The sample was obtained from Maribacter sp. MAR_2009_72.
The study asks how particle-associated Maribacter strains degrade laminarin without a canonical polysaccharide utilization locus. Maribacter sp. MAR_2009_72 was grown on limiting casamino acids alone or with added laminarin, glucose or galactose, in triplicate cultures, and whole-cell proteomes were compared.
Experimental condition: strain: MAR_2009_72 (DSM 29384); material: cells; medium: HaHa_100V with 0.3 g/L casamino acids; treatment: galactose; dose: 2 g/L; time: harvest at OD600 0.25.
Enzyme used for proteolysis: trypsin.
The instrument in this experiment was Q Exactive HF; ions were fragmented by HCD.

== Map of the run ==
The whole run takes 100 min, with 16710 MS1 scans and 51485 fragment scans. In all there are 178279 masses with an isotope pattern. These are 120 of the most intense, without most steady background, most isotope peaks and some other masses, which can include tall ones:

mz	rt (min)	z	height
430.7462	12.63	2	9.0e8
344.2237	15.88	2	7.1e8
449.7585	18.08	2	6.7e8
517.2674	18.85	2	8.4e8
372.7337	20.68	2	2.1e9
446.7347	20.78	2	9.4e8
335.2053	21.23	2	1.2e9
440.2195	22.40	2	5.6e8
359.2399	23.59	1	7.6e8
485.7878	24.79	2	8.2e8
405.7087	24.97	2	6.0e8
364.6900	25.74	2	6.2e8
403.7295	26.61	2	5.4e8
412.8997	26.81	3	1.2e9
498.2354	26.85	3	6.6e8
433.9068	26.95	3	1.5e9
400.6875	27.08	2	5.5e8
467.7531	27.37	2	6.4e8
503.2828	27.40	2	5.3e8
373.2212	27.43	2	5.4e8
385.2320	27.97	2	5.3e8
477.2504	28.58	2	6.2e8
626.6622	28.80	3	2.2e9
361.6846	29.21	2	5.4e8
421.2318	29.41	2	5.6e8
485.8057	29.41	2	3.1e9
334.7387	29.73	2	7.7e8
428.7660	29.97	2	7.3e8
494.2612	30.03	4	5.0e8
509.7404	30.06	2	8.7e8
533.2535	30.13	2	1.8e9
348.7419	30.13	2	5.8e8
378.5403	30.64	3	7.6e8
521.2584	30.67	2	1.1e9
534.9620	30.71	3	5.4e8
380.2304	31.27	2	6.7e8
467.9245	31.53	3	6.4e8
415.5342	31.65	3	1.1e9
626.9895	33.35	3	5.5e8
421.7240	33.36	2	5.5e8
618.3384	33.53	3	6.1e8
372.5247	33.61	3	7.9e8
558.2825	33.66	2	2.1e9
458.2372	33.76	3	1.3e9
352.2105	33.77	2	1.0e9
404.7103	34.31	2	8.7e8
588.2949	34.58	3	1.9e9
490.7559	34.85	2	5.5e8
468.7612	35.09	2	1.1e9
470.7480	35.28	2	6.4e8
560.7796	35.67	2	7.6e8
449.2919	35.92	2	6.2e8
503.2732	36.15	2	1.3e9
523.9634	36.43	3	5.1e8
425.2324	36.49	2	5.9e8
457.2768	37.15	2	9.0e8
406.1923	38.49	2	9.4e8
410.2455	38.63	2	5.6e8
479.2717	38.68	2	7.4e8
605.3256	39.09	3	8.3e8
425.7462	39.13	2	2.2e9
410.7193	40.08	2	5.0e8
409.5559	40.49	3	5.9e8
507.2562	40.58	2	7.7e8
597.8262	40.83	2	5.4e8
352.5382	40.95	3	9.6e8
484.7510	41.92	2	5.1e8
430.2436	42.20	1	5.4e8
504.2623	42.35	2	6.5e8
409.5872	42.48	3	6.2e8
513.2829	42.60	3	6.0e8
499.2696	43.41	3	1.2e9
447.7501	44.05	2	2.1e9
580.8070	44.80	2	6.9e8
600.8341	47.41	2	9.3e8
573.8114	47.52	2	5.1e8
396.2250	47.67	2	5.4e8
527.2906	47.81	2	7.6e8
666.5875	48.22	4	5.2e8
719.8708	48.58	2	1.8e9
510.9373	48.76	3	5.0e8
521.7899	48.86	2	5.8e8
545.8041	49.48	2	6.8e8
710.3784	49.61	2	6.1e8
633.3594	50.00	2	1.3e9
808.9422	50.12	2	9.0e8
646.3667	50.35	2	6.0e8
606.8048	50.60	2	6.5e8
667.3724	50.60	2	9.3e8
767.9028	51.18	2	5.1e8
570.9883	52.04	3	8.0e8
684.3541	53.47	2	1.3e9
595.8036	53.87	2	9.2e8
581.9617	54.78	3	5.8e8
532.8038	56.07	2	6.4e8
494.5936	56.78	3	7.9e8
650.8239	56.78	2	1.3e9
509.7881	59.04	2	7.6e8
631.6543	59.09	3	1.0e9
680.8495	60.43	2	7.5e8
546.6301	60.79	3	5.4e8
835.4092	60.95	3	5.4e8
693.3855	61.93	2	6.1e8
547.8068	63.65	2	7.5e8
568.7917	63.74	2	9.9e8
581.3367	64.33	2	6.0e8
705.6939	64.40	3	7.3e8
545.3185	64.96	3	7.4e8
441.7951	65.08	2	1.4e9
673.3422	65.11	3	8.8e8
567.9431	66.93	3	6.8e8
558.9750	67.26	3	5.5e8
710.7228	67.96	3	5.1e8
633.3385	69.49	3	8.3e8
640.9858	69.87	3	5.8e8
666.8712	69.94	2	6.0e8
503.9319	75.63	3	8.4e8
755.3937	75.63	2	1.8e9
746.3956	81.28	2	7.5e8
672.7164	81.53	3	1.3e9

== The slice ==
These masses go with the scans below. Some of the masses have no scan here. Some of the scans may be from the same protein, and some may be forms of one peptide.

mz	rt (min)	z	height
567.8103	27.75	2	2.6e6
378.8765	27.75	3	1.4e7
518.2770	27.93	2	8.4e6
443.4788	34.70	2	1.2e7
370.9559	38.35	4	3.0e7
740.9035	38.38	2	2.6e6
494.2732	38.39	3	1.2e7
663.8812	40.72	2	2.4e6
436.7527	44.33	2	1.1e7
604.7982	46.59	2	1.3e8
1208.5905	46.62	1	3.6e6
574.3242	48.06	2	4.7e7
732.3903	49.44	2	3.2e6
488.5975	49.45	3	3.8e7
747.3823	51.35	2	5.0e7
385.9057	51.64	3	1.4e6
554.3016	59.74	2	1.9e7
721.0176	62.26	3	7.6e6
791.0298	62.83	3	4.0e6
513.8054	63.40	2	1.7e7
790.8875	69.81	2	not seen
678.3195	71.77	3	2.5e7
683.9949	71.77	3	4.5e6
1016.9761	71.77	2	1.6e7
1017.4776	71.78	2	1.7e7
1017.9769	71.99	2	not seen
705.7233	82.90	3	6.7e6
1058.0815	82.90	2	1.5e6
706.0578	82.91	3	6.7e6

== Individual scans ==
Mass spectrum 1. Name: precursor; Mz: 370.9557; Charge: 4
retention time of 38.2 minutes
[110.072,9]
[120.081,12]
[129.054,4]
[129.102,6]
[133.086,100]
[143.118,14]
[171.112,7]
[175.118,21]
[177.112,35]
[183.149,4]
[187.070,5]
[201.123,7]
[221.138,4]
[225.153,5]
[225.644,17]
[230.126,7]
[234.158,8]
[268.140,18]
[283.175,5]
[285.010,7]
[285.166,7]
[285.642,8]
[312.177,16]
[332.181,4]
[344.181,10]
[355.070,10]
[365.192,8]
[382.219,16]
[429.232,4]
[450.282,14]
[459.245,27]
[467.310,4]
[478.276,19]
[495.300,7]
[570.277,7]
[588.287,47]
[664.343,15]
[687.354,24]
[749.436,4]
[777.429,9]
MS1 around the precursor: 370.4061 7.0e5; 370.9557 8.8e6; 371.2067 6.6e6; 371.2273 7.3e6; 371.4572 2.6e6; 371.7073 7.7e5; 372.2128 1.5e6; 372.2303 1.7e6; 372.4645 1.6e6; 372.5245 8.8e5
Peak annotations: y1 (175.118), y2 (312.177), y3 (459.245), y3++ (230.126), y4 (588.287), y5 (687.354), y5++ (344.181), y7++ (429.232), b2 (285.166), b3 (382.219), b4 (495.300), y4-H2O (570.277), y4-H2O++ (285.642), b2-NH3 (268.140), b3-NH3 (365.192), b4-NH3 (478.276), b6-NH3 (664.343), b6-H2O++ (332.181), b7-NH3 (777.429), a4 (467.310), int. GL-CO (143.118), int. GL (171.112), int. EG (187.070), imm H (110.072), imm F (120.081)
ID: QRPIEGLVEFHR (confident, 99%)
Source protein: BadF-type ATPase (SAMN05192540_2525, A0A1H4QAQ4, Maribacter dokdonensis)

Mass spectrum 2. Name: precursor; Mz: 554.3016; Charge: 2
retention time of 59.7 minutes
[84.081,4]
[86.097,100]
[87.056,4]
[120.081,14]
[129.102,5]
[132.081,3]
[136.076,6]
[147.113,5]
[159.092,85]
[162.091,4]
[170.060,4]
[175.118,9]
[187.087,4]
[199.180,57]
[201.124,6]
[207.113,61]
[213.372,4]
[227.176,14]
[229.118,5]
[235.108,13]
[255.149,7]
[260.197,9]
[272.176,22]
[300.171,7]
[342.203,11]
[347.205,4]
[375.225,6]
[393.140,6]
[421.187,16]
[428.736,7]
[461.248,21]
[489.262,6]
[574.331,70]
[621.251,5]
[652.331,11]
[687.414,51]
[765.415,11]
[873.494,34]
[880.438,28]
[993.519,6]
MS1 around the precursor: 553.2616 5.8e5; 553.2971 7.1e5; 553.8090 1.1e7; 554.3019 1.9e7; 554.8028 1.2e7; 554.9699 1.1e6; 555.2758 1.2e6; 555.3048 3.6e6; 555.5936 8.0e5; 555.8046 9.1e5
Peak annotations: y1 (175.118), y3 (347.205), y4 (461.248), y5 (574.331), y6 (687.414), y7 (873.494), b2 (235.108), b3 (421.187), y7-NH3++ (428.736), a2 (207.113), int. II-CO (199.180), int. II (227.176), int. WI-CO (272.176), int. WI (300.171), imm L/I (86.097), imm N (87.056), imm F (120.081), imm W (159.092)
ID: SFWIINTAR (confident, 99%)

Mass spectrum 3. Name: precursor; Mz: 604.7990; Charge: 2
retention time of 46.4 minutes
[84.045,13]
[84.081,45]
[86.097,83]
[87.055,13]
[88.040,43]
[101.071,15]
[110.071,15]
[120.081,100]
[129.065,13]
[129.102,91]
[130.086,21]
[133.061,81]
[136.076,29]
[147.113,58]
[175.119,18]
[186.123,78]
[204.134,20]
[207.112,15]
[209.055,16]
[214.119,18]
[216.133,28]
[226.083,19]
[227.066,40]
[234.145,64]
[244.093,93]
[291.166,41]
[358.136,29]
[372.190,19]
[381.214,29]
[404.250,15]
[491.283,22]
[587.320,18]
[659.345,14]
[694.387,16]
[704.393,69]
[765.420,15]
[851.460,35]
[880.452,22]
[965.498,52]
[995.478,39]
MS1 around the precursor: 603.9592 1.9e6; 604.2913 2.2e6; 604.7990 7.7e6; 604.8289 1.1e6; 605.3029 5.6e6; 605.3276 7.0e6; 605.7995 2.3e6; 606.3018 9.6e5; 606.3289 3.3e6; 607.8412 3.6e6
Peak annotations: y1 (147.113), y2 (204.134), y3 (291.166), y4 (404.250), y5 (491.283), y7 (704.393), y8 (851.460), y9 (965.498), b2 (244.093), b3 (358.136), y1-H2O (129.102), y1-NH3 (130.086), y2-H2O (186.123), y6-H2O (587.320), b2-H2O (226.083), b2-NH3 (227.066), a1 (88.040), imm Q-NH3 (84.045), imm K-NH3 (84.081), imm L/I (86.097), imm N (87.055), imm Q (101.071), imm F (120.081)
ID: DQNFVNSLSGK (confident, 99%)
Likely co-fragmented peptide: NVDDAAFLTSR/2 at m/z 604.80, with y1 (175.119), b2 (214.119), y6 (694.387), y7 (765.420), y8 (880.452), y9 (995.478)

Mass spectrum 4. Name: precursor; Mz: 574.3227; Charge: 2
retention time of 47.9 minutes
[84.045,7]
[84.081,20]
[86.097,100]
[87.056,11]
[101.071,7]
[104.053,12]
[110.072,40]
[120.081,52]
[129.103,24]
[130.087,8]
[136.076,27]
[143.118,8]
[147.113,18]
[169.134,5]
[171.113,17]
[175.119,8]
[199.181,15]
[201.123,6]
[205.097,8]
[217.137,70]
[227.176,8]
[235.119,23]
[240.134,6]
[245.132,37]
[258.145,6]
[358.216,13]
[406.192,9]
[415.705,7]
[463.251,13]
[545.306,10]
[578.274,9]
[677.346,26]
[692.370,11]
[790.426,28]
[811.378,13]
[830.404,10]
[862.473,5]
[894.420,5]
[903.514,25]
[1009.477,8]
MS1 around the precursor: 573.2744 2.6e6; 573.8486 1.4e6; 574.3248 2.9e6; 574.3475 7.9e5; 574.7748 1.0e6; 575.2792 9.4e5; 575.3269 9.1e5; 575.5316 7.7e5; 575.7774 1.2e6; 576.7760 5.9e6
Peak annotations: y1 (147.113), y5 (463.251), y6 (578.274), y7 (677.346), y8 (790.426), y9 (903.514), b2 (245.132), b3 (358.216), y1-H2O (129.103), y1-NH3 (130.087), a2 (217.137), int. IL-CO (199.181), int. IL (227.176), imm K-NH3 (84.081), imm L/I (86.097), imm M (104.053)
ID: MILIVDSGATK (confident, 99%)
Source protein: BadF-type ATPase (SAMN05192540_2525, A0A1H4QAQ4, Maribacter dokdonensis)

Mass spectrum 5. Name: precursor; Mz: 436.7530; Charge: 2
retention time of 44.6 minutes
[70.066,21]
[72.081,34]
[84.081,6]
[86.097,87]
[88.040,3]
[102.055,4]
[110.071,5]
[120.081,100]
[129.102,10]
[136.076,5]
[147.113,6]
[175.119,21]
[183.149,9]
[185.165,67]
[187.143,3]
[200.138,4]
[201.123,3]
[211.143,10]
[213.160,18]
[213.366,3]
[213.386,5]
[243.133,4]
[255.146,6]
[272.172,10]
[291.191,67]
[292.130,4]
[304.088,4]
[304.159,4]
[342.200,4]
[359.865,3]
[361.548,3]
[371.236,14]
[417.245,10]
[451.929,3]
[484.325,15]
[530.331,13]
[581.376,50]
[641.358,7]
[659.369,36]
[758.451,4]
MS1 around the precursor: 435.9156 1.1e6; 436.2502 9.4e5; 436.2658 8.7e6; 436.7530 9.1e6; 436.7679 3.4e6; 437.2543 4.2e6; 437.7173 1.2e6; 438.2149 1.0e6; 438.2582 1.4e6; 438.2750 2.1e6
Peak annotations: y1 (175.119), y2 (272.172), y3 (371.236), y4 (484.325), y5 (581.376), y5++ (291.191), b3 (292.130), y2-NH3 (255.146), int. PL-CO (183.149), int. PL (211.143), imm P (70.066), imm V (72.081), imm L/I (86.097), imm F (120.081)
ID: SGFPLVPR (confident, 99%)
Likely co-fragmented peptide: LVEILER/2 at m/z 436.27, with b2 (213.160), y2 (304.159), b3 (342.200), y3 (417.245), y4 (530.331), y5 (659.369)

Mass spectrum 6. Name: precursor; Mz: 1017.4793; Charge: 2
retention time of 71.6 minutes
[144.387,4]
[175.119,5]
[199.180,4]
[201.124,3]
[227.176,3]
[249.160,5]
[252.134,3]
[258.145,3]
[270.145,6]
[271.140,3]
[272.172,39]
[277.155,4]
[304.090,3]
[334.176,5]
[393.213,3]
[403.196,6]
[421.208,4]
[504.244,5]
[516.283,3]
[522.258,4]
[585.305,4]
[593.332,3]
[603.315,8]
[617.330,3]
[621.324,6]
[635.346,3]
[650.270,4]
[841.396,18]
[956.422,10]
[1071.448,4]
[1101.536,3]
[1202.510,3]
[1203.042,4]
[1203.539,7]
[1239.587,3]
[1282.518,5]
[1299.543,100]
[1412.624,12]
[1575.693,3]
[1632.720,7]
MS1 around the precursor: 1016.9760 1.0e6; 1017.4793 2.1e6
Peak annotations: y1 (175.119), y8 (841.396), y9 (956.422), y10 (1071.448), y12 (1299.543), y12++ (650.270), y13 (1412.624), y14 (1575.693), y15 (1632.720), b2 (201.124), b6 (621.324), y12-NH3 (1282.518), b3-H2O (270.145), b6-H2O (603.315), a6 (593.332), int. YI-CO (249.160), int. SLG (258.145), int. YI (277.155), int. LGY (334.176), int. SLGY (421.208)
ID: VTSLGYIPMDDGSGNFFGR via the M+1 peak (confident, 99%)
Source protein: BadF-type ATPase (SAMN05192540_2525, A0A1H4QAQ4, Maribacter dokdonensis)

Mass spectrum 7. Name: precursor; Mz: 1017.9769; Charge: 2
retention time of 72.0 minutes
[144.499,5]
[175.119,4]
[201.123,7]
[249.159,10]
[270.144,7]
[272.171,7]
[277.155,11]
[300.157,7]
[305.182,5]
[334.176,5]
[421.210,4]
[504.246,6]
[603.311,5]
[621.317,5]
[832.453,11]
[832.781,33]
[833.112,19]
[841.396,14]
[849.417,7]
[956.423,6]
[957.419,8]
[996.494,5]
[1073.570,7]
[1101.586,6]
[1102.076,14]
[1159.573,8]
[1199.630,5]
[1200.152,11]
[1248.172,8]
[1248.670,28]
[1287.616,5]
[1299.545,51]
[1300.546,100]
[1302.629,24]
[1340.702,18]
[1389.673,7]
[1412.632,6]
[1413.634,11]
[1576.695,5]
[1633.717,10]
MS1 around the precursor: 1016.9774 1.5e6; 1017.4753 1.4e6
Peak annotations: y1 (175.119), y8 (841.396), y9 (956.423), y12 (1299.545), y13 (1412.632), b2 (201.123), b3-H2O (270.144), b6-H2O (603.311), int. LGY (334.176), int. SLGY (421.210), y9 13C (957.419), y12 13C (1300.546), y13 13C (1413.634)
ID: VTSLGYIPMDDGSGNFFGR via the M+2 peak (probable, 90%)
Source protein: BadF-type ATPase (SAMN05192540_2525, A0A1H4QAQ4, Maribacter dokdonensis)

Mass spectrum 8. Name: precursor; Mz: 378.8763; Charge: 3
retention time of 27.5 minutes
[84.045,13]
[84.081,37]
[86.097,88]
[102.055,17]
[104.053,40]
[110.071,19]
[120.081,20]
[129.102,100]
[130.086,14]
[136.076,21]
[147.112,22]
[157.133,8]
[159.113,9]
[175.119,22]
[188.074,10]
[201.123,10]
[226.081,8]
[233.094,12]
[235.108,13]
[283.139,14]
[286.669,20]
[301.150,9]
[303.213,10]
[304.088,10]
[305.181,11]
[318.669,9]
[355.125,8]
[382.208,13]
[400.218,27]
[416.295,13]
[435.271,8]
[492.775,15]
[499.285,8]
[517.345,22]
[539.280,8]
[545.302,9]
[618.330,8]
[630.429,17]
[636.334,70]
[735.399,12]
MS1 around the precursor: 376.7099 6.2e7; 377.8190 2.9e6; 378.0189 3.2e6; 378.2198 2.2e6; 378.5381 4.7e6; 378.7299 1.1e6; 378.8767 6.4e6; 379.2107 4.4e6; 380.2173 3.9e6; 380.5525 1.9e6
Peak annotations: y1 (147.112), y3 (305.181), y5 (539.280), y6 (636.334), y6++ (318.669), y7 (735.399), b4 (400.218), b5 (499.285), y1-NH3 (130.086), y2-NH3 (201.123), b4-H2O (382.208), a2 (129.102), int. SF (235.108), int. GDK (301.150), imm K-NH3 (84.081), imm F (120.081)
ID: VGDKVPSFSAK (confident, 99%)
Source protein: thioredoxin-dependent peroxiredoxin (SAMN05192545_1848, A0ABY0UHD0, Maribacter dokdonensis)

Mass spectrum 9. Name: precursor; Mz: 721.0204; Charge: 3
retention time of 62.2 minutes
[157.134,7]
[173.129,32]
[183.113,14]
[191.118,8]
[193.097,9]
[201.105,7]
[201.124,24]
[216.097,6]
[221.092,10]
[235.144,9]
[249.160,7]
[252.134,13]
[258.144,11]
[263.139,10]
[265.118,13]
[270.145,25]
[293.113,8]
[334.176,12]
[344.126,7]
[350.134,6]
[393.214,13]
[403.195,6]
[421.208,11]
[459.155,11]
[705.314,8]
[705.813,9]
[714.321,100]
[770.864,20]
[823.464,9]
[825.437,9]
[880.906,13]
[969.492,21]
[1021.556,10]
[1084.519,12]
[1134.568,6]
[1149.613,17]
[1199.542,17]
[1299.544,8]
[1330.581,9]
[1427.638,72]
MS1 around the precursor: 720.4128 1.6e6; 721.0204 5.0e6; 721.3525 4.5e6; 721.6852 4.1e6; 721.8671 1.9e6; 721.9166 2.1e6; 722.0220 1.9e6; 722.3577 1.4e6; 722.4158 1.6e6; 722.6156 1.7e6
Peak annotations: y7 (825.437), y9 (969.492), y10 (1084.519), y11 (1199.542), y12 (1330.581), y13 (1427.638), y13++ (714.321), y14++ (770.864), y16++ (880.906), b2 (201.124), y13-H2O++ (705.314), y13-NH3++ (705.813), b2-H2O (183.113), b3-H2O (270.145), a2 (173.129), int. GY-CO (193.097), int. GY (221.092), int. SLG (258.144), int. LGY (334.176), int. PMD (344.126), int. SLGY (421.208), int. PMDD (459.155)
ID: VTSLGYIPMDDGSGNFFGRK (probable, 90%)
Source protein: BadF-type ATPase (SAMN05192540_2525, A0A1H4QAQ4, Maribacter dokdonensis)

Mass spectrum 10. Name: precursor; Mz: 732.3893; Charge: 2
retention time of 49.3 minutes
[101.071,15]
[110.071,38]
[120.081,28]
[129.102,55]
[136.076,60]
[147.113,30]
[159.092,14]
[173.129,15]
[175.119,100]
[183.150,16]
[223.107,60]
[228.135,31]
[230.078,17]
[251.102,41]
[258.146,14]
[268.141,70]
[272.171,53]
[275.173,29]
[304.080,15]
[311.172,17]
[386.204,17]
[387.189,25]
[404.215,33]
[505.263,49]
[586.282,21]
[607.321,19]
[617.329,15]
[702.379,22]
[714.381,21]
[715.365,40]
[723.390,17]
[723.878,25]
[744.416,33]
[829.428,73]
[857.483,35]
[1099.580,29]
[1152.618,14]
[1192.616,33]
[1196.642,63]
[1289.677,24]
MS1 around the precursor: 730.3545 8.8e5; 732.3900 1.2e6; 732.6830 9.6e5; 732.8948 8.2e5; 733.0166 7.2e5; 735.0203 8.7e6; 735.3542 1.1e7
Peak annotations: y1 (175.119), y9 (1099.580), y10 (1196.642), b2 (268.141), b5 (607.321), b10 (1152.618), b11 (1289.677), parent-H2O++ (723.390), parent-NH3++ (723.878), imm Q (101.071), imm H (110.071), imm F (120.081)
ID: (pyro)-QRPIEGLVEFHR (probable, 90%)
Source protein: BadF-type ATPase (SAMN05192540_2525, A0A1H4QAQ4, Maribacter dokdonensis)

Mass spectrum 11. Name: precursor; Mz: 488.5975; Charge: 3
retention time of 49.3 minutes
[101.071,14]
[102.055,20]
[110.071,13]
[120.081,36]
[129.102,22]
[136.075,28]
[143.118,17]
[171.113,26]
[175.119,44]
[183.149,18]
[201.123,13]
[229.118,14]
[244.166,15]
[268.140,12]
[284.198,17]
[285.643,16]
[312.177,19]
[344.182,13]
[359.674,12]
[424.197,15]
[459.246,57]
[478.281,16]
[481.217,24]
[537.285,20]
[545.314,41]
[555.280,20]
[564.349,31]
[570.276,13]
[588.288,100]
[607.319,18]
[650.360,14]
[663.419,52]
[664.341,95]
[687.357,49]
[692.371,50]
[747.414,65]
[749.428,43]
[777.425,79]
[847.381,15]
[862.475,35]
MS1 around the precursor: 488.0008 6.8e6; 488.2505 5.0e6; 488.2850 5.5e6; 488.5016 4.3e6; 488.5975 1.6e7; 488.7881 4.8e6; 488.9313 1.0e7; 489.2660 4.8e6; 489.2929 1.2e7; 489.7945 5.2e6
The same neutral mass as scan 10, at another charge and at about the same time. Shared peaks include scan 10's b2, b5 and y1.
Peak annotations: y1 (175.119), y2 (312.177), y3 (459.246), y4 (588.288), y5 (687.357), y5++ (344.182), b2 (268.140), b4 (478.281), b5 (607.319), b6 (664.341), b7 (777.425), y4-H2O (570.276), y4-H2O++ (285.643), a7 (749.428), int. GL-CO (143.118), int. GL (171.113), int. VE-CO (201.123), int. VE (229.118), imm Q (101.071), imm E (102.055), imm H (110.071), imm F (120.081)
ID: (pyro)-QRPIEGLVEFHR (confident, 99%)
Source protein: BadF-type ATPase (SAMN05192540_2525, A0A1H4QAQ4, Maribacter dokdonensis)
Likely co-fragmented peptide: RHFNYENQLPIQFSR/4 at m/z 488.00, with b4 (555.280), y5 (650.360), y6 (747.414), b6 (847.381)

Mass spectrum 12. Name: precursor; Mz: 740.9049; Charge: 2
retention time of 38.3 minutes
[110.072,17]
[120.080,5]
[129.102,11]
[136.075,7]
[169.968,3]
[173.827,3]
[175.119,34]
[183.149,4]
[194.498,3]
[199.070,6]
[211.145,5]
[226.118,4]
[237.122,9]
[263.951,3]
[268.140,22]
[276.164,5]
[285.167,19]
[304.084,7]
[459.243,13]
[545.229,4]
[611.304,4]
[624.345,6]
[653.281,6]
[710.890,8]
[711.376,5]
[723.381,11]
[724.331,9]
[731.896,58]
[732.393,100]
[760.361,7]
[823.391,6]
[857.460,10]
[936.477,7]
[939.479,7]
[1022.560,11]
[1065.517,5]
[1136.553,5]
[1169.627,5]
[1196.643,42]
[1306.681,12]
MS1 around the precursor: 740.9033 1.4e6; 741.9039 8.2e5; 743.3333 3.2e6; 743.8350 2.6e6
The same neutral mass as scan 1, at another charge and at about the same time. Recurring here: scan 1's b2, y1 and y3.
Peak annotations: y1 (175.119), y3 (459.243), y7 (857.460), y10 (1196.643), b2 (285.167), b5 (624.345), b9 (1022.560), b10 (1169.627), b11 (1306.681), b2-NH3 (268.140), parent-H2O++ (731.896), parent-NH3++ (732.393), int. PI-CO (183.149), int. PI (211.145), imm H (110.072), imm F (120.080)
ID: QRPIEGLVEFHR (probable, 90%)
Source protein: BadF-type ATPase (SAMN05192540_2525, A0A1H4QAQ4, Maribacter dokdonensis)

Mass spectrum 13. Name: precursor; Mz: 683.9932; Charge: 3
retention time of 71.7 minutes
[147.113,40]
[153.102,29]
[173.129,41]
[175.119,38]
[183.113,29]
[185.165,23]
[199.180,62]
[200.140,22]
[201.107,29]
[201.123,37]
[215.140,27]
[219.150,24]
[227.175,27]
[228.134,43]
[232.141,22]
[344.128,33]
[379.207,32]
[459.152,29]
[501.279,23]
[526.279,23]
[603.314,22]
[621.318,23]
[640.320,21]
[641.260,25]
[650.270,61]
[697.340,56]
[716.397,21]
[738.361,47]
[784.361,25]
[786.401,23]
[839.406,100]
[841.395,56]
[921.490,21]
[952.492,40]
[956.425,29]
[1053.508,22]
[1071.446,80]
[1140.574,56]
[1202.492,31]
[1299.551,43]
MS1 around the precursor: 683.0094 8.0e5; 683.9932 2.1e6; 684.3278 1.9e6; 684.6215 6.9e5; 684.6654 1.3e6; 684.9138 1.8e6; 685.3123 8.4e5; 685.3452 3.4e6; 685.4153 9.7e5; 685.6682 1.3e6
Peak annotations: y1 (175.119), y2 (232.141), y3 (379.207), y4 (526.279), y5 (640.320), y6 (697.340), y7 (784.361), y8 (841.395), y9 (956.425), y10 (1071.446), b2 (201.123), b6 (621.318), b2-H2O (183.113), b6-H2O (603.314), b7-H2O (716.397), a2 (173.129)
ID: VTSLGYIPM(ox)DDGSGNFFGR via the M+1 peak (probable, 90%)
Source protein: BadF-type ATPase (SAMN05192540_2525, A0A1H4QAQ4, Maribacter dokdonensis)

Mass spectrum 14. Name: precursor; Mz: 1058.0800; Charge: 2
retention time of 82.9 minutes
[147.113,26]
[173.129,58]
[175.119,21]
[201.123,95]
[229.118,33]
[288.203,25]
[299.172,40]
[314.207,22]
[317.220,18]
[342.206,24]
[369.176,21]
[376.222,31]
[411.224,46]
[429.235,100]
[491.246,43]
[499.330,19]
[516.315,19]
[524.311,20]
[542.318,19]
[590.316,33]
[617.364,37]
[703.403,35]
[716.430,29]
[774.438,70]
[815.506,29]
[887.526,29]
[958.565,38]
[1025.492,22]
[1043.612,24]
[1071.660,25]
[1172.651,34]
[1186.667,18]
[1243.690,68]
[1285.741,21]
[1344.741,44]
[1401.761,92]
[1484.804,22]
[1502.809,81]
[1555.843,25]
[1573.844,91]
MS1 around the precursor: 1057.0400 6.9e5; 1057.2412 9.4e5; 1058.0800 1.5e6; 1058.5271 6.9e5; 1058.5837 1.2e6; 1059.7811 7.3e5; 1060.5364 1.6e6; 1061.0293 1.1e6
Peak annotations: y1 (147.113), y4 (376.222), y5 (491.246), y6 (590.316), y7 (703.403), y8 (774.438), y9 (887.526), y10 (958.565), y12 (1186.667), y13 (1243.690), y14 (1344.741), y15 (1401.761), y16 (1502.809), y17 (1573.844), b2 (201.123), b3 (314.207), b4 (429.235), b5 (542.318), y16-H2O (1484.804), y17-H2O (1555.843), b4-H2O (411.224), b5-H2O (524.311), a2 (173.129), int. LD (229.118)
ID: SILDIATGTGDLAIALVDTGAK (confident, 99%)

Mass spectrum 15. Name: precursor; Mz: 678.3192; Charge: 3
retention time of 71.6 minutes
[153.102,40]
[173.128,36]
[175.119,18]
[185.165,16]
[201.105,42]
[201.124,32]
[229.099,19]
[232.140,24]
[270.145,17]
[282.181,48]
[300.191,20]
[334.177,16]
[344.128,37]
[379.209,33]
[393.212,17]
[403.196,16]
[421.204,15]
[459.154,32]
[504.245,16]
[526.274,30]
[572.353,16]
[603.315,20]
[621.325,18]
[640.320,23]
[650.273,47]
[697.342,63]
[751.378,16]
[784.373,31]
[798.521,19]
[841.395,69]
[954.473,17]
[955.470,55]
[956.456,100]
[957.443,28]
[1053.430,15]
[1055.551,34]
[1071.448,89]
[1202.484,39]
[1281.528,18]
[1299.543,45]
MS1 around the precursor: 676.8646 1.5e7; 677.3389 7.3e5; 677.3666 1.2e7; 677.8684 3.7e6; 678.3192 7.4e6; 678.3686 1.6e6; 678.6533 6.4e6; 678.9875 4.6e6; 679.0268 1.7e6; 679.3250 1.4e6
Against scan 9, the neutral mass is about 128.10 Da lighter. Shared peaks include scan 9's b2. Shifted by that mass: that scan's y7 to 697.342 (y6 here), y9 to 841.395 (y8 here), y11 to 1071.448 (y10 here), y12 to 1202.484 (y11 here), y13 to 1299.543 (y12 here).
Peak annotations: y1 (175.119), y2 (232.140), y3 (379.209), y4 (526.274), y5 (640.320), y6 (697.342), y7 (784.373), y8 (841.395), y8++ (421.204), y10 (1071.448), y11 (1202.484), y12 (1299.543), y12++ (650.273), b2 (201.124), b6 (621.325), y10-H2O (1053.430), y12-H2O (1281.528), b3-H2O (270.145), b6-H2O (603.315), a2 (173.128), int. PM-CO (201.105), int. PM (229.099), int. LGY (334.177), int. PMD (344.128), int. PMDD (459.154)
ID: VTSLGYIPMDDGSGNFFGR (confident, 99%)
Source protein: BadF-type ATPase (SAMN05192540_2525, A0A1H4QAQ4, Maribacter dokdonensis)

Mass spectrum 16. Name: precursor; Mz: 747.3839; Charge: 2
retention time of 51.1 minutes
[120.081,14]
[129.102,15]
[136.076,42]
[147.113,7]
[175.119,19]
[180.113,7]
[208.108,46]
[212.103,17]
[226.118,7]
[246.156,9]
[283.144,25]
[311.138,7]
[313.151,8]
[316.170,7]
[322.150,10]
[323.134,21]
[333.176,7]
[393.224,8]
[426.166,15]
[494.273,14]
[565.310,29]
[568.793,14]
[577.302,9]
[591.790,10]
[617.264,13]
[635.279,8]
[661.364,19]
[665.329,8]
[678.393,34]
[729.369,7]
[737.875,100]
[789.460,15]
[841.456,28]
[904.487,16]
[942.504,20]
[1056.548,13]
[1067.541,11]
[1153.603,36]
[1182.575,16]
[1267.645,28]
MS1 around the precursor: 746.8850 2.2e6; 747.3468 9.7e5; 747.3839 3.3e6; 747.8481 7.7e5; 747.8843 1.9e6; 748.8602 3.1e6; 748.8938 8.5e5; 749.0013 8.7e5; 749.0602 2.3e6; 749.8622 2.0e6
Peak annotations: y1 (175.119), y2 (246.156), y3 (393.224), y4 (494.273), y5 (565.310), y6 (678.393), y7 (841.456), y8 (942.504), y9 (1056.548), y10 (1153.603), y10++ (577.302), y11 (1267.645), b2 (226.118), y6-NH3 (661.364), y10-NH3++ (568.793), b2-H2O (208.108), b3-H2O (322.150), b3-NH3 (323.134), b6-NH3 (635.279), parent-H2O++ (737.875), int. PN (212.103), int. PNT (313.151), imm F (120.081), imm Y (136.076)
ID: QPNPNTYLATFAR via the M+1 peak (confident, 99%)
Source protein: BadF-type ATPase (SAMN05192540_2525, A0A1H4QAQ4, Maribacter dokdonensis)

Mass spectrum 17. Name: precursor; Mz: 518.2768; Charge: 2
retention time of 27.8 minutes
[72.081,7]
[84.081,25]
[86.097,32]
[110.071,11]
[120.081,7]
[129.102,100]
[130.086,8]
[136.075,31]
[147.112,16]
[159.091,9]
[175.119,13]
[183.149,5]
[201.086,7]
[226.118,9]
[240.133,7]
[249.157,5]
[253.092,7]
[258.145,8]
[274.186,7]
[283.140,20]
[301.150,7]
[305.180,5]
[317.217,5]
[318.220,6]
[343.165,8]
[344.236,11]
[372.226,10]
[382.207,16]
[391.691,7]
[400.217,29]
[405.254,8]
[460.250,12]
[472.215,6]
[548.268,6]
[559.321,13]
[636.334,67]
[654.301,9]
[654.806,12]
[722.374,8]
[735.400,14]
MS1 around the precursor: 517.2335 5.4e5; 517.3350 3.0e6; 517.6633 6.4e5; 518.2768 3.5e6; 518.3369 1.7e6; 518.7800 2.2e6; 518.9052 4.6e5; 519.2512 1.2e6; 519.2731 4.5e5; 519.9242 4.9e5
Compared with scan 8, this peptide measures about 99.07 Da lighter. Shared peaks include that scan's y1, y3, y6 and y7. Shifted by that mass: scan 8's b4 to 301.150 (b3 here), b5 to 400.217 (b4 here).
Peak annotations: y1 (147.112), y3 (305.180), y6 (636.334), y7 (735.400), b3 (301.150), b4 (400.217), y1-H2O (129.102), y1-NH3 (130.086), b3-H2O (283.140), b4-H2O (382.207), b5-H2O++ (240.133), imm V (72.081), imm K-NH3 (84.081), imm F (120.081)
ID: GDKVPSFSAK (probable, 85%)
Source protein: thioredoxin-dependent peroxiredoxin (SAMN05192545_1848, A0ABY0UHD0, Maribacter dokdonensis)

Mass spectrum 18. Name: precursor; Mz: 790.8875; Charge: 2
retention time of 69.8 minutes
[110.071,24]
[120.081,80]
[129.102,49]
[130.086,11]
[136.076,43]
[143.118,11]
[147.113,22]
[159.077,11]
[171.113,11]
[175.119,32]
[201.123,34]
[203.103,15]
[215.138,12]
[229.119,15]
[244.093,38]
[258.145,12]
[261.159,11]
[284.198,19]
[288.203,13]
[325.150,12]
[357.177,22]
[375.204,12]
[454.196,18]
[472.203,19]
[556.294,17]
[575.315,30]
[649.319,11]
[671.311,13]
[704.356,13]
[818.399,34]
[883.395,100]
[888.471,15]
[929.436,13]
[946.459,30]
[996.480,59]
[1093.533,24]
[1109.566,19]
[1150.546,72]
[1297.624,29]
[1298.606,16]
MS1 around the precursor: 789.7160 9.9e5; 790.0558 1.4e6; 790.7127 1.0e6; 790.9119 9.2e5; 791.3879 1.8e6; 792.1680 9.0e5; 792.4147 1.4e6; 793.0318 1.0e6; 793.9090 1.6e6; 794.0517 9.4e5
Peak annotations: y1 (175.119), y4 (556.294), y5 (671.311), y7 (883.395), y8 (996.480), y9 (1109.566), b2 (229.119), b4 (472.203), b3-H2O (325.150), b4-H2O (454.196), a2 (201.123), int. NE (244.093), int. NEI (357.177), imm F (120.081)
ID: EVNEILPDDSFFR (probable, 90%)

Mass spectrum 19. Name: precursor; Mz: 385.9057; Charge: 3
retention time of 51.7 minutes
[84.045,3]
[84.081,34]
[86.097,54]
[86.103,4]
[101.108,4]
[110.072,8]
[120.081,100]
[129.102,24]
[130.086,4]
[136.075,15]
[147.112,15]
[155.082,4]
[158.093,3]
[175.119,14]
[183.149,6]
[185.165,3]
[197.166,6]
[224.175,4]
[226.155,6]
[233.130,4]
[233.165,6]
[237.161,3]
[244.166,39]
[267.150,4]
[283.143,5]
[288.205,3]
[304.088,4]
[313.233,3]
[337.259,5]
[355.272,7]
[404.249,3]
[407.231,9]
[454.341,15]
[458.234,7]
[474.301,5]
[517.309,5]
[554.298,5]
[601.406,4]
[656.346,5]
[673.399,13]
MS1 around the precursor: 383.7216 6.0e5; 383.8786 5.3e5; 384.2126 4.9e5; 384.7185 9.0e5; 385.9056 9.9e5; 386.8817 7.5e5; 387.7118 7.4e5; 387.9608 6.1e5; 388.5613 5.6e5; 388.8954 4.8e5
Peak annotations: y1 (147.112), y2 (244.166), y3 (407.231), y4 (554.298), b3 (355.272), b4 (454.341), b5 (601.406), y1-H2O (129.102), y1-NH3 (130.086), y2-H2O (226.155), b2-H2O (224.175), b3-H2O (337.259), a1 (101.108), imm K-NH3 (84.081), imm L/I (86.097), imm F (120.081), imm Y (136.075)
ID: KLIVFFYPK via the M+1 peak (confident, 99%)
Source protein: thioredoxin-dependent peroxiredoxin (SAMN05192545_1848, A0ABY0UHD0, Maribacter dokdonensis)

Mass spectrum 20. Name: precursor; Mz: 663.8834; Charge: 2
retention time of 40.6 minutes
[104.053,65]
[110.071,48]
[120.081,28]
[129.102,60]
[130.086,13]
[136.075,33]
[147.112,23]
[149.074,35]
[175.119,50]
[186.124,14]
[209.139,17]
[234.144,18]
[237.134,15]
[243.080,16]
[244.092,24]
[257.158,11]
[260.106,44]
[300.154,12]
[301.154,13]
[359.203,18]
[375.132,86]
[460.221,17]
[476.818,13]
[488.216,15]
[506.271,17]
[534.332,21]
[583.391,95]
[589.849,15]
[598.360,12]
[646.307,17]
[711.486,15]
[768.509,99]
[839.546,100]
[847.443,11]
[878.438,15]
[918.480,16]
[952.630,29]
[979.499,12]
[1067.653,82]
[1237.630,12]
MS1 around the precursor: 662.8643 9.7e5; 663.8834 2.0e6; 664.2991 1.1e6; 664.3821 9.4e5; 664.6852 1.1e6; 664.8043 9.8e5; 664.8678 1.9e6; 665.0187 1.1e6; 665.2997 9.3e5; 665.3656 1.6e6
Peak annotations: y1 (175.119), y5 (583.391), y6 (711.486), y7 (768.509), y8 (839.546), y9 (952.630), y9++ (476.818), y10 (1067.653), y10++ (534.332), y11++ (598.360), b2 (260.106), b3 (375.132), b4 (488.216), y2-NH3 (257.158), y11-NH3++ (589.849), b2-NH3 (243.080), a4 (460.221), int. GK (186.124), int. QD (244.092), int. DLA (300.154), imm M (104.053)
ID: MQDLAGKPVIVR (confident, 99%)

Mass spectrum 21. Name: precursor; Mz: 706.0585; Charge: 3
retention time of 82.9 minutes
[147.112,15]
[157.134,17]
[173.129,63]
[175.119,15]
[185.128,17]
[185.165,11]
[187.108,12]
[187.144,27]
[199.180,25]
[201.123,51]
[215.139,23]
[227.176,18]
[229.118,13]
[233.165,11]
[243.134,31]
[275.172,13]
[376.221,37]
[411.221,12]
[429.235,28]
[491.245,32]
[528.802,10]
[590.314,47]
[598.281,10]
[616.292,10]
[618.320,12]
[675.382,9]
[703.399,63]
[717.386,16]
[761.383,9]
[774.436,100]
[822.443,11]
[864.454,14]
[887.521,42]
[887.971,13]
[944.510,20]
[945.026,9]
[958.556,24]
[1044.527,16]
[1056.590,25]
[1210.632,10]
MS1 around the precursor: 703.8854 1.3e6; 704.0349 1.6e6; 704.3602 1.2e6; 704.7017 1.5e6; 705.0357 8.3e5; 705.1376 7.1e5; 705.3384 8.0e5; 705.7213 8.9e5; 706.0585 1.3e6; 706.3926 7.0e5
Peak annotations: y1 (147.112), y3 (275.172), y4 (376.221), y5 (491.245), y6 (590.314), y7 (703.399), y8 (774.436), y9 (887.521), y10 (958.556), b2 (201.123), b4 (429.235), b11 (1044.527), b4-H2O (411.221), b13-H2O (1210.632), a2 (173.129), int. IA-CO (157.134), int. IA (185.128), int. IL-CO (199.180), int. IL (227.176), int. LD (229.118)
ID: SILDIATGTGDLAIALVDTGAK via the M+1 peak (confident, 99%)

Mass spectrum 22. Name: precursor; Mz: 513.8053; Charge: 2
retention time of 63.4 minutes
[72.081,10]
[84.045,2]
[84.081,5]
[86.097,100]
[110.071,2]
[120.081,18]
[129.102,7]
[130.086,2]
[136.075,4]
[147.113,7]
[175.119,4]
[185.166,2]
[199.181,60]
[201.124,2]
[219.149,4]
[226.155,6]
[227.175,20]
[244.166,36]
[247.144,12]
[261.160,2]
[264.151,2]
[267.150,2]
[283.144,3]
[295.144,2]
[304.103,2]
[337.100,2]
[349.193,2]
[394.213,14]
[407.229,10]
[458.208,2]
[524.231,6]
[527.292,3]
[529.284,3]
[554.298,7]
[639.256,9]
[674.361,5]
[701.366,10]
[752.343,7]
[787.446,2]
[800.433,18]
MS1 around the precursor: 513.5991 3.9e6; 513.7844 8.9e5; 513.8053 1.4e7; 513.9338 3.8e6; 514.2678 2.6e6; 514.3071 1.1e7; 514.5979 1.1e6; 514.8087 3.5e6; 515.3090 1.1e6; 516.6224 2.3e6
Peak annotations: y1 (147.113), y2 (244.166), y3 (407.229), y4 (554.298), y5 (701.366), y6 (800.433), b2 (227.175), y1-H2O (129.102), y1-NH3 (130.086), y2-H2O (226.155), a2 (199.181), int. VF-CO (219.149), int. VF (247.144), int. FF-CO (267.150), int. FF (295.144), int. VFF (394.213), int. FFY (458.208), imm V (72.081), imm K-NH3 (84.081), imm L/I (86.097), imm F (120.081), imm Y (136.075)
ID: LIVFFYPK (confident, 99%)
Source protein: thioredoxin-dependent peroxiredoxin (SAMN05192545_1848, A0ABY0UHD0, Maribacter dokdonensis)

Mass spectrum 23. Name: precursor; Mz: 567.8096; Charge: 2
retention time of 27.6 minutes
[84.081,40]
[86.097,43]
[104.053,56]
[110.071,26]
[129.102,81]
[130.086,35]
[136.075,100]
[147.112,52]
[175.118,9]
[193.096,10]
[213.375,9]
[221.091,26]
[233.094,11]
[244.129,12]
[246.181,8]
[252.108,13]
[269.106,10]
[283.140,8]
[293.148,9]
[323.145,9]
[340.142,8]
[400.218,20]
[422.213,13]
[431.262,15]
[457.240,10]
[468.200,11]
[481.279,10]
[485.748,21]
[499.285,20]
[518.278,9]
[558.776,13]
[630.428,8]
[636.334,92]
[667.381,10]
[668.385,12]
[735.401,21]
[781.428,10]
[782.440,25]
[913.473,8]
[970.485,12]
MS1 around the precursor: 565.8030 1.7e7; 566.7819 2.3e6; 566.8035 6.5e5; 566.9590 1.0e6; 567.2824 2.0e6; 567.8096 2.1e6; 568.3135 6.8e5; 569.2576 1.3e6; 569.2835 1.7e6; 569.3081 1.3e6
Same neutral mass as scan 8, at another charge and at about the same time. The peaks in common include that scan's b4, b5, y1, y6 and y7.
Peak annotations: y1 (147.112), y6 (636.334), y7 (735.401), y10++ (518.278), b4 (400.218), b5 (499.285), y1-NH3 (130.086), b5-H2O (481.279), b10-H2O++ (485.748), a2 (129.102), a3 (244.129), imm K-NH3 (84.081)
ID: VGDKVPSFSAK (probable, 90%)
Source protein: thioredoxin-dependent peroxiredoxin (SAMN05192545_1848, A0ABY0UHD0, Maribacter dokdonensis)

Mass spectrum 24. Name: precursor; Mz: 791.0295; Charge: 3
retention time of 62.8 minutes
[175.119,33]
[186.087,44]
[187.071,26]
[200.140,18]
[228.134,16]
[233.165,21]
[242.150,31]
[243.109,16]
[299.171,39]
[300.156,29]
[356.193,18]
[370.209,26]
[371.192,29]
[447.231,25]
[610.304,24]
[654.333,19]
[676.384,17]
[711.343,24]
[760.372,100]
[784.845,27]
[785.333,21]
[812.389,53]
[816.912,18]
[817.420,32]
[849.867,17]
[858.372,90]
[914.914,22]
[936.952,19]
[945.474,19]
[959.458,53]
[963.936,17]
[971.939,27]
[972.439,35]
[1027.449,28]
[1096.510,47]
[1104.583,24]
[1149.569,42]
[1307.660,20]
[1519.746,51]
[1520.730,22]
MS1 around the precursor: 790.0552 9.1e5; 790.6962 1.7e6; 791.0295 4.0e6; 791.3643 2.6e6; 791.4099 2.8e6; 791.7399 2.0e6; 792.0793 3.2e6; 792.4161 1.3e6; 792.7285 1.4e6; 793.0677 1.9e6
Peak annotations: y1 (175.119), y4 (447.231), y6 (711.343), y7 (812.389), y8 (959.458), y9 (1096.510), y13++ (784.845), y14++ (858.372), y15++ (914.914), y16++ (971.939), b2 (187.071), b3 (300.156), y14-NH3++ (849.867), y17-NH3++ (1027.449), int. NI-CO (200.140), int. NI (228.134), int. IQ (242.150), int. QN (243.109), int. IQN (356.193), y16++ 13C (972.439)
ID: DAIQNIFNDNEHFTTYGTNR via the M+1 peak (probable, 95%)

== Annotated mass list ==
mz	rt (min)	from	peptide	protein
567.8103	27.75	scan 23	VGDKVPSFSAK	thioredoxin-dependent peroxiredoxin (A0ABY0UHD0)
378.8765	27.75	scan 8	VGDKVPSFSAK	thioredoxin-dependent peroxiredoxin (A0ABY0UHD0)
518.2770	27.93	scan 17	GDKVPSFSAK	thioredoxin-dependent peroxiredoxin (A0ABY0UHD0)
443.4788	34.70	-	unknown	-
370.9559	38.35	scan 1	QRPIEGLVEFHR	BadF-type ATPase (A0A1H4QAQ4)
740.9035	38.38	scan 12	QRPIEGLVEFHR	BadF-type ATPase (A0A1H4QAQ4)
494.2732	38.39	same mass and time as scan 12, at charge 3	QRPIEGLVEFHR	BadF-type ATPase (A0A1H4QAQ4)
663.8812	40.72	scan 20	MQDLAGKPVIVR	-
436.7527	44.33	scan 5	SGFPLVPR	-
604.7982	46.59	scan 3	DQNFVNSLSGK	-
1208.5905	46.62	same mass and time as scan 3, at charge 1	DQNFVNSLSGK	-
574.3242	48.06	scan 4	MILIVDSGATK	BadF-type ATPase (A0A1H4QAQ4)
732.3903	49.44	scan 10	(pyro)-QRPIEGLVEFHR	BadF-type ATPase (A0A1H4QAQ4)
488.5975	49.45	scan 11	(pyro)-QRPIEGLVEFHR	BadF-type ATPase (A0A1H4QAQ4)
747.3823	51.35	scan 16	QPNPNTYLATFAR via the M+1 peak	BadF-type ATPase (A0A1H4QAQ4)
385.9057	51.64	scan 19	KLIVFFYPK via the M+1 peak	thioredoxin-dependent peroxiredoxin (A0ABY0UHD0)
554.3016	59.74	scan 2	SFWIINTAR	-
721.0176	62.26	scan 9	VTSLGYIPMDDGSGNFFGRK	BadF-type ATPase (A0A1H4QAQ4)
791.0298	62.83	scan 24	DAIQNIFNDNEHFTTYGTNR via the M+1 peak	-
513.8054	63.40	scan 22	LIVFFYPK	thioredoxin-dependent peroxiredoxin (A0ABY0UHD0)
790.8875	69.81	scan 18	EVNEILPDDSFFR	-
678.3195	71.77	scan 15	VTSLGYIPMDDGSGNFFGR	BadF-type ATPase (A0A1H4QAQ4)
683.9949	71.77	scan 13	VTSLGYIPM(ox)DDGSGNFFGR via the M+1 peak	BadF-type ATPase (A0A1H4QAQ4)
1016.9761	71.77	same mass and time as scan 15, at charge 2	VTSLGYIPMDDGSGNFFGR	BadF-type ATPase (A0A1H4QAQ4)
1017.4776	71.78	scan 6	VTSLGYIPMDDGSGNFFGR via the M+1 peak	BadF-type ATPase (A0A1H4QAQ4)
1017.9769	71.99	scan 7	VTSLGYIPMDDGSGNFFGR via the M+2 peak	BadF-type ATPase (A0A1H4QAQ4)
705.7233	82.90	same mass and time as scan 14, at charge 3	SILDIATGTGDLAIALVDTGAK	-
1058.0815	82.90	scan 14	SILDIATGTGDLAIALVDTGAK	-
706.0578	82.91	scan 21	SILDIATGTGDLAIALVDTGAK via the M+1 peak	-

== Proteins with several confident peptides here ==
- Scans 1, 4, 6, 7, 9, 10, 11, 12, 13, 15 and 16: 5 peptides of BadF-type ATPase (SAMN05192540_2525, A0A1H4QAQ4, Maribacter dokdonensis). These scans cover residues 1-11, 134-153, 189-201 and 269-280 of its 283 residues.
- Scans 8, 17, 19, 22 and 23: 4 peptides of thioredoxin-dependent peroxiredoxin (SAMN05192545_1848, A0ABY0UHD0, Maribacter dokdonensis). These scans cover residues 6-16 and 32-40 of its 150 residues.